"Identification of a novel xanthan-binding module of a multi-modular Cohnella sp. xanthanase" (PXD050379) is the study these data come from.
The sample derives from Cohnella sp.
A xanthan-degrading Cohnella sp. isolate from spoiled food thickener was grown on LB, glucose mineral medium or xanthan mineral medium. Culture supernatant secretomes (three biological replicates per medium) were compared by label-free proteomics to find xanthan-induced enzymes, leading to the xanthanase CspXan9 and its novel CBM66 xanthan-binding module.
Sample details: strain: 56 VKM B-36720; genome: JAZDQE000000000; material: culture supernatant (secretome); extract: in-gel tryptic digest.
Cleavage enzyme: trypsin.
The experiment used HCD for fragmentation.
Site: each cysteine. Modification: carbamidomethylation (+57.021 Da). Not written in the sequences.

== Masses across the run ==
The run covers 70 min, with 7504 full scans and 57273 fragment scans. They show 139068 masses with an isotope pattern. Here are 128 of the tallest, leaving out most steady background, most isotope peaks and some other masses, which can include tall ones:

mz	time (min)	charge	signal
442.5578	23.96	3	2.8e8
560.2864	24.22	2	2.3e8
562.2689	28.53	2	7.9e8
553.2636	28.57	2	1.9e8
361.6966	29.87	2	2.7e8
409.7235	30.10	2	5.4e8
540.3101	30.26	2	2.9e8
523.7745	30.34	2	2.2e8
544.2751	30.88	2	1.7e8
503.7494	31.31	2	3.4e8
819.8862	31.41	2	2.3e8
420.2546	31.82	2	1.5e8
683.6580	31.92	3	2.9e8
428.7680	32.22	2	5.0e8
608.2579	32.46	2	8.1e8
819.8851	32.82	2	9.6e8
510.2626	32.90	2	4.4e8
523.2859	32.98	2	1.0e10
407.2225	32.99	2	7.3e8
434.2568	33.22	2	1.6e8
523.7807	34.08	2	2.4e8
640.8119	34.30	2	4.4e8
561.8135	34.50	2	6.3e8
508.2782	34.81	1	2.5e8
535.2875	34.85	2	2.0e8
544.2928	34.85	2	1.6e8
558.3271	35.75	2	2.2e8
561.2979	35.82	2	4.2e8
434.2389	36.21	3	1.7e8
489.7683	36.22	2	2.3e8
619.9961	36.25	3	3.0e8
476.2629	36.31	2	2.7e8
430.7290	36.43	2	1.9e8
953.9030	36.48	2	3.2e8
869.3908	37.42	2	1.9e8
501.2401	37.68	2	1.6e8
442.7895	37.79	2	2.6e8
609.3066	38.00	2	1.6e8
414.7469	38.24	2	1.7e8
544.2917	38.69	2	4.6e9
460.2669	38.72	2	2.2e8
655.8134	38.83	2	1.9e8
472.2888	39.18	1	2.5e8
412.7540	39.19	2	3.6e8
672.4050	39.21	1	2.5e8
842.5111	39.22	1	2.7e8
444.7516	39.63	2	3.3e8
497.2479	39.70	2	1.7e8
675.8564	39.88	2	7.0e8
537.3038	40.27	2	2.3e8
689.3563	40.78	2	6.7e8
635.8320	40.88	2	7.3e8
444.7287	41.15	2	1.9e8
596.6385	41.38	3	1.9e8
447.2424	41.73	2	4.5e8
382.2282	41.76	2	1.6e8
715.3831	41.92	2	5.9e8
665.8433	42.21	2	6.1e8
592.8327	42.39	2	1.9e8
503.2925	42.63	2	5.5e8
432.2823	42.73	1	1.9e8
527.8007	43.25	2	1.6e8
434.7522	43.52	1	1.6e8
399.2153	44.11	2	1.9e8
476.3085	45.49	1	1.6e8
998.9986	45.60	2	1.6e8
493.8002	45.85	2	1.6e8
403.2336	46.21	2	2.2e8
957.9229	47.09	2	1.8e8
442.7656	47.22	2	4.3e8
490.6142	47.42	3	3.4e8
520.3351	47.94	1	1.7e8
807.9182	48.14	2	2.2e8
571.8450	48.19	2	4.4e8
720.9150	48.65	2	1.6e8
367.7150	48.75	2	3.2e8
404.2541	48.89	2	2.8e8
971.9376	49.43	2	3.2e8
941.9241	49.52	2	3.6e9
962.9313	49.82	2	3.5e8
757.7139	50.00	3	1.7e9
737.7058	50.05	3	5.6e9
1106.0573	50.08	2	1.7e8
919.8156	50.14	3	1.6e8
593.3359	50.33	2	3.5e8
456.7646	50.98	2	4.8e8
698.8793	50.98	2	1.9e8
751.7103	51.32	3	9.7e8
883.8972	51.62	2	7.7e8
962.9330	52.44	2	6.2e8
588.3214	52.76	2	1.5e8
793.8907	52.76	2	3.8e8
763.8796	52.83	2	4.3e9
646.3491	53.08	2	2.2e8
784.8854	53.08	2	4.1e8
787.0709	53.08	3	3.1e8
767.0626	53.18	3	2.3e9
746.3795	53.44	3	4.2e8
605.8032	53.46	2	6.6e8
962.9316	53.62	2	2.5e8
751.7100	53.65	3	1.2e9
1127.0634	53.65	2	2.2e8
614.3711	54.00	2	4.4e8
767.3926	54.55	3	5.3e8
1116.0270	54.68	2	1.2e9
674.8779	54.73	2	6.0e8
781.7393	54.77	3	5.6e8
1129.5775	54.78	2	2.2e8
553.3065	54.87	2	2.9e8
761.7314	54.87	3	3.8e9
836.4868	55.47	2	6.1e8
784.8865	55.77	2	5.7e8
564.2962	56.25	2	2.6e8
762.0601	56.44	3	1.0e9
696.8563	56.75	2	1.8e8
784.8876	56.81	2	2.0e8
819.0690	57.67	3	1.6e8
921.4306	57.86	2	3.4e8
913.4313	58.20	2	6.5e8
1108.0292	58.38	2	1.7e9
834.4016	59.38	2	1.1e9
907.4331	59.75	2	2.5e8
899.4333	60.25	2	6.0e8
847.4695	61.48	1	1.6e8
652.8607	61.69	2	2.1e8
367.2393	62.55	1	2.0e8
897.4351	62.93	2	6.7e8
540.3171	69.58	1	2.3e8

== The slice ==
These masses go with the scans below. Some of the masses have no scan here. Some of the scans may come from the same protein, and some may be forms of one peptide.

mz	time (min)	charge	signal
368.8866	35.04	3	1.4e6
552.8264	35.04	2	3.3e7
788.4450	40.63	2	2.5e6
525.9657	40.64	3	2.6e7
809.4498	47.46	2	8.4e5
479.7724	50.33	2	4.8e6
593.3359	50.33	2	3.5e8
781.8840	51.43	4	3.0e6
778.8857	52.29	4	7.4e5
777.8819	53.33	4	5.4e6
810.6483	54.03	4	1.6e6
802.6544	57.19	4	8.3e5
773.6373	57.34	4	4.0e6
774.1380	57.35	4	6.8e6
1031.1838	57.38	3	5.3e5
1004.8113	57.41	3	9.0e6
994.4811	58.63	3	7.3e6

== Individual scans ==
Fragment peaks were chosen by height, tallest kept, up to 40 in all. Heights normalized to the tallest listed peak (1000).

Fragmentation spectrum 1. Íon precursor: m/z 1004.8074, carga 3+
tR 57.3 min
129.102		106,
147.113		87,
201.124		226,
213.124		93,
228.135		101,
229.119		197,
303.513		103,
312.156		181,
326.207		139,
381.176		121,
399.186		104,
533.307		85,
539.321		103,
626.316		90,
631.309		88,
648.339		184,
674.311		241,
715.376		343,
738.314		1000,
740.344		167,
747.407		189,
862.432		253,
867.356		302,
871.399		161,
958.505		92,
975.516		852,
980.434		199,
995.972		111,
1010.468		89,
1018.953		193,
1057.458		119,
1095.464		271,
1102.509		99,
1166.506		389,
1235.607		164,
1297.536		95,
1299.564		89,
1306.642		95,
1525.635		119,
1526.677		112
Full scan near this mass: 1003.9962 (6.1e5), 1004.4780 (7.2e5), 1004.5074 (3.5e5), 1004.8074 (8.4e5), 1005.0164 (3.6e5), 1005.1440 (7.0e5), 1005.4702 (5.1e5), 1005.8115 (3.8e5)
Peak annotations: 129.102 y1-H2O | 147.113 y1 | 201.124 a2 | 228.135 IN internal | 229.119 b2 | 533.307 KYQI internal | 674.311 y5-CH4SO | 738.314 y5 | 862.432 b7 | 867.356 y6 | 975.516 b8 | 980.434 y7 | 1095.464 y8 | 1102.509 y9-CH4SO | 1166.506 y9 | 1297.536 y10
Top candidate: DIVDKYQIPIDSINTMADLEPW(diox)M(ox)EK
Confidence: 35%
Other possibilities: anything else (65%)
Source protein: ABC transporter substrate-binding protein (KB449_19570, A0ABT6TMN1, Cohnella hashimotonis), if the peptide is right

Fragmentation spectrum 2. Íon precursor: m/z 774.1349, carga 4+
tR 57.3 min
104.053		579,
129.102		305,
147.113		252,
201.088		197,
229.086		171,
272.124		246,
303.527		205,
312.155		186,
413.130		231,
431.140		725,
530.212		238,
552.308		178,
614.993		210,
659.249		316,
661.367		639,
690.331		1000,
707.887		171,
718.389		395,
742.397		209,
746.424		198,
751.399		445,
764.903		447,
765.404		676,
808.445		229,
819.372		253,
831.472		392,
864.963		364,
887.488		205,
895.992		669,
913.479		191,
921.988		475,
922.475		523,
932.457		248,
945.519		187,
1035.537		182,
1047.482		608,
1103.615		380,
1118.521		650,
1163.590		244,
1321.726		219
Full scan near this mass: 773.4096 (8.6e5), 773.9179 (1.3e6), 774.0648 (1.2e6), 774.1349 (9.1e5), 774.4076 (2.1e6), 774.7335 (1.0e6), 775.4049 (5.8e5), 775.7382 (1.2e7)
Peak annotations: 104.053 Imm-M | 129.102 y1-H2O | 147.113 y1 | 552.308 b9 2+ | 690.331 y5 | 819.372 y6 | 932.457 y7 | 1047.482 y8 | 1103.615 b9 | 1118.521 y9
Top candidate: KDIVDKYQIPIDSIN(deam)TMADLEPWMEK
Confidence: 80%
Other possibilities: KDIVDKYQIPIDSINTMADLEPWMEK picked at isotope +1 (10%)
Either deamidation, or the instrument picked a heavier isotope.
Source protein: ABC transporter substrate-binding protein (KB449_19570, A0ABT6TMN1, Cohnella hashimotonis)

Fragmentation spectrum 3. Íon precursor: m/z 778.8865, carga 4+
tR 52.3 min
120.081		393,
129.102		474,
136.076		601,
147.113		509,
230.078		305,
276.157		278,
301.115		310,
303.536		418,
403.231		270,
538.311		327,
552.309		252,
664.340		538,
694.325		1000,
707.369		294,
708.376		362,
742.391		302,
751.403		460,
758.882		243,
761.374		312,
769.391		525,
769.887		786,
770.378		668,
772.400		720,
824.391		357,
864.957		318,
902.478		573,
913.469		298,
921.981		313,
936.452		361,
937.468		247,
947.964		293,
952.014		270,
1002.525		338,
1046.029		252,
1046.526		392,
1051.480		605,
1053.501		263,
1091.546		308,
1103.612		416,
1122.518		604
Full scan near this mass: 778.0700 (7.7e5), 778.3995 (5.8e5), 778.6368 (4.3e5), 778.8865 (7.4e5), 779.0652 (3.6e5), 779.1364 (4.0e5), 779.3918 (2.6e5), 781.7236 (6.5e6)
Peak annotations: 129.102 y1-H2O | 136.076 Imm-Y | 147.113 y1 | 276.157 y2 | 552.309 b9 2+ | 664.340 b17 3+ | 694.325 y5 | 936.452 y7 | 1051.480 y8 | 1053.501 y18-NH3 2+ | 1103.612 b9 | 1122.518 y9
Top candidate: KDIVDKYQIPIDSINTM(ox)ADLEPW(kyn)MEK
Confidence: 35%
Other possibilities: anything else (65%)
Source protein: ABC transporter substrate-binding protein (KB449_19570, A0ABT6TMN1, Cohnella hashimotonis), if the peptide is right

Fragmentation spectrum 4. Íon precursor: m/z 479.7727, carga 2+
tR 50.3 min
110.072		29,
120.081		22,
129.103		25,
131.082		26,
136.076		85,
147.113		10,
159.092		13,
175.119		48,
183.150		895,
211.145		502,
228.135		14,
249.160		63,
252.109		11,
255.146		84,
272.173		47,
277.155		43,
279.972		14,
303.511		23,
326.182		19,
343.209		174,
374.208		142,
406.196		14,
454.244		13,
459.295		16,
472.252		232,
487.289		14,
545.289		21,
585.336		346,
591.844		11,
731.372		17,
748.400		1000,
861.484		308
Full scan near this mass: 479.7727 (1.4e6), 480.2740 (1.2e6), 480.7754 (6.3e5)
Peak annotations: 136.076 Imm-Y | 175.119 y1 | 183.150 a2 | 211.145 b2 | 249.160 LY-CO internal | 255.146 y2-NH3 | 272.173 y2 | 277.155 LY internal | 326.182 y3-NH3 | 343.209 y3 | 374.208 b3 | 406.196 YLE internal | 454.244 y4-H2O | 459.295 a4 | 472.252 y4 | 487.289 b4 | 585.336 y5 | 731.372 y6-NH3 | 748.400 y6 | 861.484 y7
Top candidate: PLYLEAPR
Confidence: 99%
Source protein: ABC transporter substrate-binding protein (KB449_19570, A0ABT6TMN1, Cohnella hashimotonis)

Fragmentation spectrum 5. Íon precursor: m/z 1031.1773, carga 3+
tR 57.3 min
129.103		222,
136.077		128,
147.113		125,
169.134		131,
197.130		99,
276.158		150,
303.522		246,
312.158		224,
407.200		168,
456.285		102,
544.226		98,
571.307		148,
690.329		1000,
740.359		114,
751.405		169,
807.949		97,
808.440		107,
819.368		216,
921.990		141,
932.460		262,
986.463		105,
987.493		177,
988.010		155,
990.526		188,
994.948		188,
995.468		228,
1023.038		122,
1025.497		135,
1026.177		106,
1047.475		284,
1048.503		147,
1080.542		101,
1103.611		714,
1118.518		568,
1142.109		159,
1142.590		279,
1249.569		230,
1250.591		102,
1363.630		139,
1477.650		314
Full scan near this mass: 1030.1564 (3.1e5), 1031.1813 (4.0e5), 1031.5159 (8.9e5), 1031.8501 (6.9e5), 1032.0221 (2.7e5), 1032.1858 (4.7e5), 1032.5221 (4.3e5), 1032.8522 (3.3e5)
Peak annotations: 129.103 y1-H2O | 136.077 Imm-Y | 147.113 y1 | 276.158 y2 | 312.158 IN(-nh3)T internal | 407.200 y3 | 456.285 b4 | 544.226 EPWM internal | 571.307 b5 | 690.329 y5 | 819.368 y6 | 921.990 b16 2+ | 932.460 y7 | 987.493 b17 2+ | 990.526 b8 | 994.948 y17 2+ | 1025.497 precursor-NH3 3+ | 1047.475 y8 | 1080.542 b19 2+ | 1103.611 b9 | 1118.518 y9 | 1249.569 y10
Top candidate: KDIVDKYQIP(ox)IDSIN(-nh3)TMADLEPWMEK
Confidence: 25%
Other possibilities: KDIVDKYQIPIDSIN(-nh3)TM(ox)ADLEPWMEK (15%); anything else (60%)
Too few site-determining ions to place the modification firmly.
Source protein: ABC transporter substrate-binding protein (KB449_19570, A0ABT6TMN1, Cohnella hashimotonis), if the peptide is right

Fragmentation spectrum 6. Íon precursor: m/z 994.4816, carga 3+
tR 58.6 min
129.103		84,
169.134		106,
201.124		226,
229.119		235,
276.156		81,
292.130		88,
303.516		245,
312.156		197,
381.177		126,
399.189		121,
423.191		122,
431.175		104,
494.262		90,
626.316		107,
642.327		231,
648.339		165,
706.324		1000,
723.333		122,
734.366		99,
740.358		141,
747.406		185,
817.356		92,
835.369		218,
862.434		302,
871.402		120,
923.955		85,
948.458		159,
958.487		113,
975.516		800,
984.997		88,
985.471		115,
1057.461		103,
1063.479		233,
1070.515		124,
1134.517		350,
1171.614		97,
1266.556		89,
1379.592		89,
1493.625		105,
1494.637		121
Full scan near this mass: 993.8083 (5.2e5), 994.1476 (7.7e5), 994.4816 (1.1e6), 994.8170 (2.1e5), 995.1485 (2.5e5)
Peak annotations: 129.103 y1-H2O | 201.124 a2 | 229.119 b2 | 276.156 y2 | 292.130 YQ internal | 423.191 y3 | 431.175 PWM(ox) internal | 642.327 b11-NH3 2+ | 706.324 y5 | 817.356 y6-H2O | 835.369 y6 | 862.434 b7 | 948.458 y7 | 958.487 b8-NH3 | 975.516 b8 | 1063.479 y8 | 1070.515 y9-CH4SO | 1134.517 y9
Top candidate: DIVDKYQIPIDSIN(deam)TMADLEPWM(ox)EK
Confidence: 70%
Other possibilities: DIVDKYQIPIDSINTMADLEPWM(ox)EK picked at isotope +1 (20%)
Either deamidation, or the instrument picked a heavier isotope.
Source protein: ABC transporter substrate-binding protein (KB449_19570, A0ABT6TMN1, Cohnella hashimotonis)

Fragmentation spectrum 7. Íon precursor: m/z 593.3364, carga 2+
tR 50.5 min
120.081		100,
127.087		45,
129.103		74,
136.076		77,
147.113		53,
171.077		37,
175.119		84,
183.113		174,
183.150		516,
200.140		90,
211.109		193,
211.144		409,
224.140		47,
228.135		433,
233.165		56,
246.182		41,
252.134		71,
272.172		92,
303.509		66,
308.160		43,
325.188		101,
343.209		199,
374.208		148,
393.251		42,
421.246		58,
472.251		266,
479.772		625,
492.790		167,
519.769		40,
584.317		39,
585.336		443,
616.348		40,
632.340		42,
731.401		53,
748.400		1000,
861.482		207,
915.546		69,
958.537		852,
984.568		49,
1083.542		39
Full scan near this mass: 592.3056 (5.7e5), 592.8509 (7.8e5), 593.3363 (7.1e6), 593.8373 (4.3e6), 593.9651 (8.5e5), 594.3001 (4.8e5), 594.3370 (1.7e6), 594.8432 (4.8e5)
Against scan 4, the neutral mass is about 227.13 Da heavier. The two peak together, so the shorter may have broken off the longer in the ion source. Recurring here: scan 4's y1, y2, y3, y4, y5, y6 and y7.
Peak annotations: 136.076 Imm-Y | 175.119 y1 | 183.150 PL-CO internal | 200.140 a2 | 211.109 b2-NH3 | 211.144 PL internal | 228.135 b2 | 272.172 y2 | 308.160 b3-NH3 | 325.188 b3 | 343.209 y3 | 374.208 PLY internal | 421.246 b4-NH3 | 472.251 y4 | 479.772 y8 2+ | 585.336 y5 | 748.400 y6 | 861.482 y7 | 958.537 y8
Top candidate: LNPLYLEAPR
Confidence: 99%
Source protein: ABC transporter substrate-binding protein (KB449_19570, A0ABT6TMN1, Cohnella hashimotonis)

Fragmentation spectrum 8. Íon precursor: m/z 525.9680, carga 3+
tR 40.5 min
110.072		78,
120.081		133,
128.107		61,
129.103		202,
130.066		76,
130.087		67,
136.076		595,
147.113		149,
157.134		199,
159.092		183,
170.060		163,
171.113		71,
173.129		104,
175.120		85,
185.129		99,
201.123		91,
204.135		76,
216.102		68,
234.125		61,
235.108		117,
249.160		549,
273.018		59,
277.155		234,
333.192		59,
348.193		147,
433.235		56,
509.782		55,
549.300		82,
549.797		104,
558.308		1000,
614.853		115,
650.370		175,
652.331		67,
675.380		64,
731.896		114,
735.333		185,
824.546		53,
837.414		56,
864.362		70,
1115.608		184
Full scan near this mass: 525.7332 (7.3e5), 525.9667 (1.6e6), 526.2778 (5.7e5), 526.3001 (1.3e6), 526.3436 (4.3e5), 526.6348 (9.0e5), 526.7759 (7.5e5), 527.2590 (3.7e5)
Peak annotations: 129.103 y1-H2O | 130.087 y1-NH3 | 136.076 Imm-Y | 147.113 y1 | 157.134 AI-CO internal | 185.129 AI internal | 204.135 y2 | 235.108 YA internal | 249.160 a2 | 277.155 b2 | 348.193 b3 | 509.782 y9 2+ | 549.300 y10-H2O 2+ | 549.797 y10-NH3 2+ | 558.308 y10 2+ | 614.853 y11 2+ | 650.370 y12 2+ | 731.896 y13 2+ | 1115.608 y10
Top candidate: LYAIPTNKEITQGK
Confidence: 99%
Source protein: ABC transporter substrate-binding protein (KB449_19570, A0ABT6TMN1, Cohnella hashimotonis)

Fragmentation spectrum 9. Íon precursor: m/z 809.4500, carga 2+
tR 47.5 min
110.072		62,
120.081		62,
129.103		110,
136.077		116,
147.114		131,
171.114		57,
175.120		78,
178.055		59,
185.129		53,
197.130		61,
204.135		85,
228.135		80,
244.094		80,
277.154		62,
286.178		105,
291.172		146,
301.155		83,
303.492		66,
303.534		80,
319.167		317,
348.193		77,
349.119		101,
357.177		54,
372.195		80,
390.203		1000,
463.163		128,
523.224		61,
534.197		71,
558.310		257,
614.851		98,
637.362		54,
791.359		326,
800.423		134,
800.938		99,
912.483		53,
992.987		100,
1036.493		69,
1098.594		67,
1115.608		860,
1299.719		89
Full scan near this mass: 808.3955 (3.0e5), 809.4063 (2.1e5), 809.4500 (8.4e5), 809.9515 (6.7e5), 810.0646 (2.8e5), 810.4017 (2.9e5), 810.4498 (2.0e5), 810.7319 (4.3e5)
Peak annotations: 129.103 y1-H2O | 136.077 Imm-Y | 147.114 y1 | 185.129 AI internal | 204.135 y2 | 291.172 a2 | 301.155 b2-H2O | 319.167 b2 | 348.193 YAI internal | 372.195 b3-H2O | 390.203 b3 | 558.310 y10 2+ | 614.851 y11 2+ | 800.938 precursor-NH3 2+ | 1098.594 y10-NH3 | 1115.608 y10 | 1299.719 y12
Top candidate: (ac)-LYAIPTNKEITQGK
Confidence: 35%
Other possibilities: anything else (65%)
Source protein: ABC transporter substrate-binding protein (KB449_19570, A0ABT6TMN1, Cohnella hashimotonis), if the peptide is right

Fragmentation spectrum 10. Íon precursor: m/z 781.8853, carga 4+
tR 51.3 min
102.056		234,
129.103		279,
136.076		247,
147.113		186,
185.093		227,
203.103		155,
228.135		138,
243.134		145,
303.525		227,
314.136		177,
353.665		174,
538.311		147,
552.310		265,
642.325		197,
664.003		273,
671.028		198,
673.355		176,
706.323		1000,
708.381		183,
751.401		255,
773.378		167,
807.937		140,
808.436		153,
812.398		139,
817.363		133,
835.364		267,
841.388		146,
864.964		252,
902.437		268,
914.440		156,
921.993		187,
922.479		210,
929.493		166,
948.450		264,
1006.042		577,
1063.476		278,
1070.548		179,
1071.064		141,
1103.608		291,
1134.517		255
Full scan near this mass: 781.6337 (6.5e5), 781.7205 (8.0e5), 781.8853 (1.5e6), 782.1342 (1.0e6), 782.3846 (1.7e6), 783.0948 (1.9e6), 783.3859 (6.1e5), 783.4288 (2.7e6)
Peak annotations: 102.056 Imm-E | 129.103 y1-H2O | 136.076 Imm-Y | 147.113 y1 | 353.665 y5 2+ | 552.310 b9 2+ | 642.325 y5-CH4SO | 706.323 y5 | 817.363 y6-H2O | 835.364 y6 | 948.450 y7 | 1063.476 y8 | 1103.608 b9 | 1134.517 y9
Top candidate: KDIVDKYQIPIDSINTM(ox)ADLEPWM(ox)EK
Confidence: 90%
Source protein: ABC transporter substrate-binding protein (KB449_19570, A0ABT6TMN1, Cohnella hashimotonis)

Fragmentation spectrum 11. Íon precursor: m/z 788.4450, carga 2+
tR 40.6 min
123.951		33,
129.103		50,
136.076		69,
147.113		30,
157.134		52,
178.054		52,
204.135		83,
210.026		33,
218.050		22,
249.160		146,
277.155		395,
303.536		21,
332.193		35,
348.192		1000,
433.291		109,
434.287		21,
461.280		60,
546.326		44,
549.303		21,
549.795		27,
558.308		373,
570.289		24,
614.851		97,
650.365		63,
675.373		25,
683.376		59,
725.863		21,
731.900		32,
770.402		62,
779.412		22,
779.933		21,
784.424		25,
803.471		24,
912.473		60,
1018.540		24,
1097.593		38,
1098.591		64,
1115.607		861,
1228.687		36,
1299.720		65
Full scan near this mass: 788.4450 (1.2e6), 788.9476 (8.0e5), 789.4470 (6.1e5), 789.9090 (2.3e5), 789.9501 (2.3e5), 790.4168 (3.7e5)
Same neutral mass as scan 8, at another charge and at about the same time. Shared peaks include scan 8's b3, y1, y2, y10, y10 2+, y11 2+, y12 2+ and y13 2+.
Peak annotations: 129.103 y1-H2O | 136.076 Imm-Y | 147.113 y1 | 204.135 y2 | 249.160 a2 | 277.155 b2 | 332.193 y3 | 348.192 b3 | 461.280 b4 | 546.326 y5 | 549.303 y10-H2O 2+ | 549.795 y10-NH3 2+ | 558.308 y10 2+ | 570.289 PTNKE internal | 614.851 y11 2+ | 650.365 y12 2+ | 675.373 y6 | 683.376 PTNKEI internal | 731.900 y13 2+ | 779.933 precursor-NH3 2+ | 803.471 y7 | 1097.593 y10-H2O | 1098.591 y10-NH3 | 1115.607 y10 | 1228.687 y11 | 1299.720 y12
Top candidate: LYAIPTNKEITQGK
Confidence: 99%
Source protein: ABC transporter substrate-binding protein (KB449_19570, A0ABT6TMN1, Cohnella hashimotonis)

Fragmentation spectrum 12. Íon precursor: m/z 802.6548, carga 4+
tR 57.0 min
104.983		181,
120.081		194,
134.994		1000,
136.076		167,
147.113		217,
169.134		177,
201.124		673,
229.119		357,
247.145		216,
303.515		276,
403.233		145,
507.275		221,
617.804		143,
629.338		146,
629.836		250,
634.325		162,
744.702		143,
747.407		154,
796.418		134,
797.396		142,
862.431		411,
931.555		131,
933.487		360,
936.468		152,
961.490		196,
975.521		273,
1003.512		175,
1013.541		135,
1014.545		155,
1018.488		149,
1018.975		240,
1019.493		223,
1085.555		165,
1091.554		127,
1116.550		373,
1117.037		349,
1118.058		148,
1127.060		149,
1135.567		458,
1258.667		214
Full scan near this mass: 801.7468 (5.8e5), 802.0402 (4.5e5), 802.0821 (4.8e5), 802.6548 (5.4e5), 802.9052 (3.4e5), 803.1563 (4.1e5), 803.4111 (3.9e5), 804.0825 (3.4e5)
Peak annotations: 136.076 Imm-Y | 147.113 y1 | 201.124 a2 | 229.119 b2 | 797.396 y13 2+ | 862.431 b7 | 933.487 y7 | 975.521 b8 | 1117.037 y19 2+
Top candidate: DIVDKYQIPIDSINTMADLEPWM(ox)EKVK
Confidence: 60%
Other possibilities: anything else (40%)
Source protein: ABC transporter substrate-binding protein (KB449_19570, A0ABT6TMN1, Cohnella hashimotonis), if the peptide is right

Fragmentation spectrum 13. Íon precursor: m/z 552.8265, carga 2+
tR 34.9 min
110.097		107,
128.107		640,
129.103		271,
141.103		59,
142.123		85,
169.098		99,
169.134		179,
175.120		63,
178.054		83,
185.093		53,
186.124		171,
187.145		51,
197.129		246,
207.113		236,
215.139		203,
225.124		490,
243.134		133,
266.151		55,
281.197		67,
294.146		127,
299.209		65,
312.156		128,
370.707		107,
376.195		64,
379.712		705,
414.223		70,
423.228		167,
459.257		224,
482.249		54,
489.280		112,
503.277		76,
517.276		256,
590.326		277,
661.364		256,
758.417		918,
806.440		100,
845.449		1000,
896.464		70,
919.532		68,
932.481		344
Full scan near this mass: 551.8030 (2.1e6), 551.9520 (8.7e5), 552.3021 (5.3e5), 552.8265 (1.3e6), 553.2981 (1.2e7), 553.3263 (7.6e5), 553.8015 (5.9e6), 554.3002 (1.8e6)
Peak annotations: 129.103 y1-H2O | 169.098 b2-NH3 | 186.124 b2 | 281.197 b3-H2O | 299.209 b3 | 459.257 y4 | 806.440 y7 | 919.532 y8
Top candidate: GKLYAIPTNK
Confidence: 90%
Source protein: ABC transporter substrate-binding protein (KB449_19570, A0ABT6TMN1, Cohnella hashimotonis)

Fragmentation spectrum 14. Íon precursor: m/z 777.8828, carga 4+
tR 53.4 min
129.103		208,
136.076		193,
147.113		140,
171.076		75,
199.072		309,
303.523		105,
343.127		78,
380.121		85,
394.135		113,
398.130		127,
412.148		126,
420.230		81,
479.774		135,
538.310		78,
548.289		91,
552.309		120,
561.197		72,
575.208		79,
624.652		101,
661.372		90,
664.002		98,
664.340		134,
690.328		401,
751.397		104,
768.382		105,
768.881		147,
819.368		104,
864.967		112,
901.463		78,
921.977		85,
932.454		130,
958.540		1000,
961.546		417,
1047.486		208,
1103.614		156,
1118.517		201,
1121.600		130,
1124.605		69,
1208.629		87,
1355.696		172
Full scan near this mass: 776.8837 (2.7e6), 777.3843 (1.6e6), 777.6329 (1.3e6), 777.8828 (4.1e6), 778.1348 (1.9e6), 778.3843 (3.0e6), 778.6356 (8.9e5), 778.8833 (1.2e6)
Relative to scan 10, the neutral mass is about 16.01 Da lighter. Recurring here: scan 10's b9, b9 2+ and y1. Shifted by that mass: that scan's y5 to 690.328, y6 to 819.368, y7 to 932.454, y8 to 1047.486, y9 to 1118.517.
Peak annotations: 129.103 y1-H2O | 136.076 Imm-Y | 147.113 y1 | 552.309 b9 2+ | 664.340 b17 3+ | 690.328 y5 | 819.368 y6 | 901.463 b23 3+ | 932.454 y7 | 1047.486 y8 | 1103.614 b9 | 1118.517 y9
Top candidate: KDIVDKYQIPIDSINTM(ox)ADLEPWMEK
Confidence: 90%
Source protein: ABC transporter substrate-binding protein (KB449_19570, A0ABT6TMN1, Cohnella hashimotonis)

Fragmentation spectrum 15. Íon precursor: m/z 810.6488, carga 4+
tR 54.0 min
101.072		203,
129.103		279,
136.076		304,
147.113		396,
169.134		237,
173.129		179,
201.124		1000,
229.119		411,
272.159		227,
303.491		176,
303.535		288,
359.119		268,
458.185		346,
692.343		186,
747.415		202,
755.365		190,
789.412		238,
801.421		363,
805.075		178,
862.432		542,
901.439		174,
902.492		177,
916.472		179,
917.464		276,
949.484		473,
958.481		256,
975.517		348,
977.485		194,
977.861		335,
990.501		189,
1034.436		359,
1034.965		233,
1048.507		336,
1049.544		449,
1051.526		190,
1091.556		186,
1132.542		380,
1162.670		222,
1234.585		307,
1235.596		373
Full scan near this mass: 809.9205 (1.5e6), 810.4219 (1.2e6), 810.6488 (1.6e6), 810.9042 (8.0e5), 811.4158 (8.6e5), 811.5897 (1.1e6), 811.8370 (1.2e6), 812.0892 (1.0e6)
Peak annotations: 101.072 Imm-Q | 129.103 y1-H2O | 136.076 Imm-Y | 147.113 y1 | 201.124 a2 | 229.119 b2 | 862.432 b7 | 949.484 y7 | 975.517 b8
Top candidate: DIVDKYQIPIDSINTM(ox)ADLEPW(diox)MEKVK
Confidence: 25%
Other possibilities: DIVDKYQIPIDSINTM(ox)ADLEPWM(diox)EKVK (5%); anything else (70%)
Too few site-determining ions to place the modification firmly.
Source protein: ABC transporter substrate-binding protein (KB449_19570, A0ABT6TMN1, Cohnella hashimotonis), if the peptide is right

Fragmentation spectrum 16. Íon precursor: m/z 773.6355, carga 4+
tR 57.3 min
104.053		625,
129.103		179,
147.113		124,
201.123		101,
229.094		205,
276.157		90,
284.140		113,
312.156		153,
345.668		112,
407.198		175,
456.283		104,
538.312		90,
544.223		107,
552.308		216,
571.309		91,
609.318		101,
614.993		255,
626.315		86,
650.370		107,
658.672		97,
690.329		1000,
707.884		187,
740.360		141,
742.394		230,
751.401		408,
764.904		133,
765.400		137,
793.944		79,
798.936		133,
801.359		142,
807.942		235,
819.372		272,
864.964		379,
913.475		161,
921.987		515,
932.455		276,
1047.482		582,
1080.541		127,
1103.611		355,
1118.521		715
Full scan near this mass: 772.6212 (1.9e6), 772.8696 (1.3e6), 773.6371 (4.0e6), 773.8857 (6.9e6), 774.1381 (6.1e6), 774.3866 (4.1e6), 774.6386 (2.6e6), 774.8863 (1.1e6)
Peak annotations: 104.053 Imm-M | 129.103 y1-H2O | 147.113 y1 | 201.123 SI internal | 276.157 y2 | 284.140 PW internal | 312.156 IN(-nh3)T internal | 345.668 y5 2+ | 407.198 y3 | 456.283 b4 | 544.223 EPWM internal | 552.308 b9 2+ | 571.309 b5 | 658.672 b17 3+ | 690.329 y5 | 801.359 y6-H2O | 819.372 y6 | 932.455 y7 | 1047.482 y8 | 1080.541 b19 2+ | 1103.611 b9 | 1118.521 y9
Top candidate: KDIVDKYQIPIDSIN(-nh3)TM(ox)ADLEPWMEK
Confidence: 25%
Other possibilities: KDIVDKYQIP(ox)IDSIN(-nh3)TMADLEPWMEK (10%); anything else (65%)
Too few site-determining ions to place the modification firmly.
Source protein: ABC transporter substrate-binding protein (KB449_19570, A0ABT6TMN1, Cohnella hashimotonis), if the peptide is right

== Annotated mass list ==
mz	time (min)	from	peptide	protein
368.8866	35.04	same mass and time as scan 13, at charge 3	GKLYAIPTNK	ABC transporter substrate-binding protein (A0ABT6TMN1)
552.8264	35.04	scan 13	GKLYAIPTNK	ABC transporter substrate-binding protein (A0ABT6TMN1)
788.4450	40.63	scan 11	LYAIPTNKEITQGK	ABC transporter substrate-binding protein (A0ABT6TMN1)
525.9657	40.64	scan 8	LYAIPTNKEITQGK	ABC transporter substrate-binding protein (A0ABT6TMN1)
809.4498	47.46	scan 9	(ac)-LYAIPTNKEITQGK (only a guess)	ABC transporter substrate-binding protein (A0ABT6TMN1), if the peptide is right
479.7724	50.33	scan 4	PLYLEAPR	ABC transporter substrate-binding protein (A0ABT6TMN1)
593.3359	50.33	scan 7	LNPLYLEAPR	ABC transporter substrate-binding protein (A0ABT6TMN1)
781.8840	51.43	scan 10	KDIVDKYQIPIDSINTM(ox)ADLEPWM(ox)EK	ABC transporter substrate-binding protein (A0ABT6TMN1)
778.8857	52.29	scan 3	KDIVDKYQIPIDSINTM(ox)ADLEPW(kyn)MEK (only a guess)	ABC transporter substrate-binding protein (A0ABT6TMN1), if the peptide is right
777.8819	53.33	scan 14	KDIVDKYQIPIDSINTM(ox)ADLEPWMEK	ABC transporter substrate-binding protein (A0ABT6TMN1)
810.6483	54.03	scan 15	DIVDKYQIPIDSINTM(ox)ADLEPW(diox)MEKVK (only a guess)	ABC transporter substrate-binding protein (A0ABT6TMN1), if the peptide is right
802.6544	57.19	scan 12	DIVDKYQIPIDSINTMADLEPWM(ox)EKVK (uncertain)	ABC transporter substrate-binding protein (A0ABT6TMN1), if the peptide is right
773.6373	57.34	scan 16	KDIVDKYQIPIDSIN(-nh3)TM(ox)ADLEPWMEK (only a guess)	ABC transporter substrate-binding protein (A0ABT6TMN1), if the peptide is right
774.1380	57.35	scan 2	KDIVDKYQIPIDSIN(deam)TMADLEPWMEK (uncertain)	ABC transporter substrate-binding protein (A0ABT6TMN1)
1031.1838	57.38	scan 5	KDIVDKYQIP(ox)IDSIN(-nh3)TMADLEPWMEK (only a guess)	ABC transporter substrate-binding protein (A0ABT6TMN1), if the peptide is right
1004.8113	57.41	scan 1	DIVDKYQIPIDSINTMADLEPW(diox)M(ox)EK (only a guess)	ABC transporter substrate-binding protein (A0ABT6TMN1), if the peptide is right
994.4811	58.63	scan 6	DIVDKYQIPIDSIN(deam)TMADLEPWM(ox)EK (uncertain)	ABC transporter substrate-binding protein (A0ABT6TMN1)

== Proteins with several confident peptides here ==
- Scans 2, 4, 6, 7, 8, 10, 11, 13 and 14: 6 peptides of ABC transporter substrate-binding protein (KB449_19570, A0ABT6TMN1, Cohnella hashimotonis). These scans cover residues 164-173, 176-191 and 197-222 of its 538 residues. Scans 1, 3, 5, 9, 12, 15 and 16 may belong here too.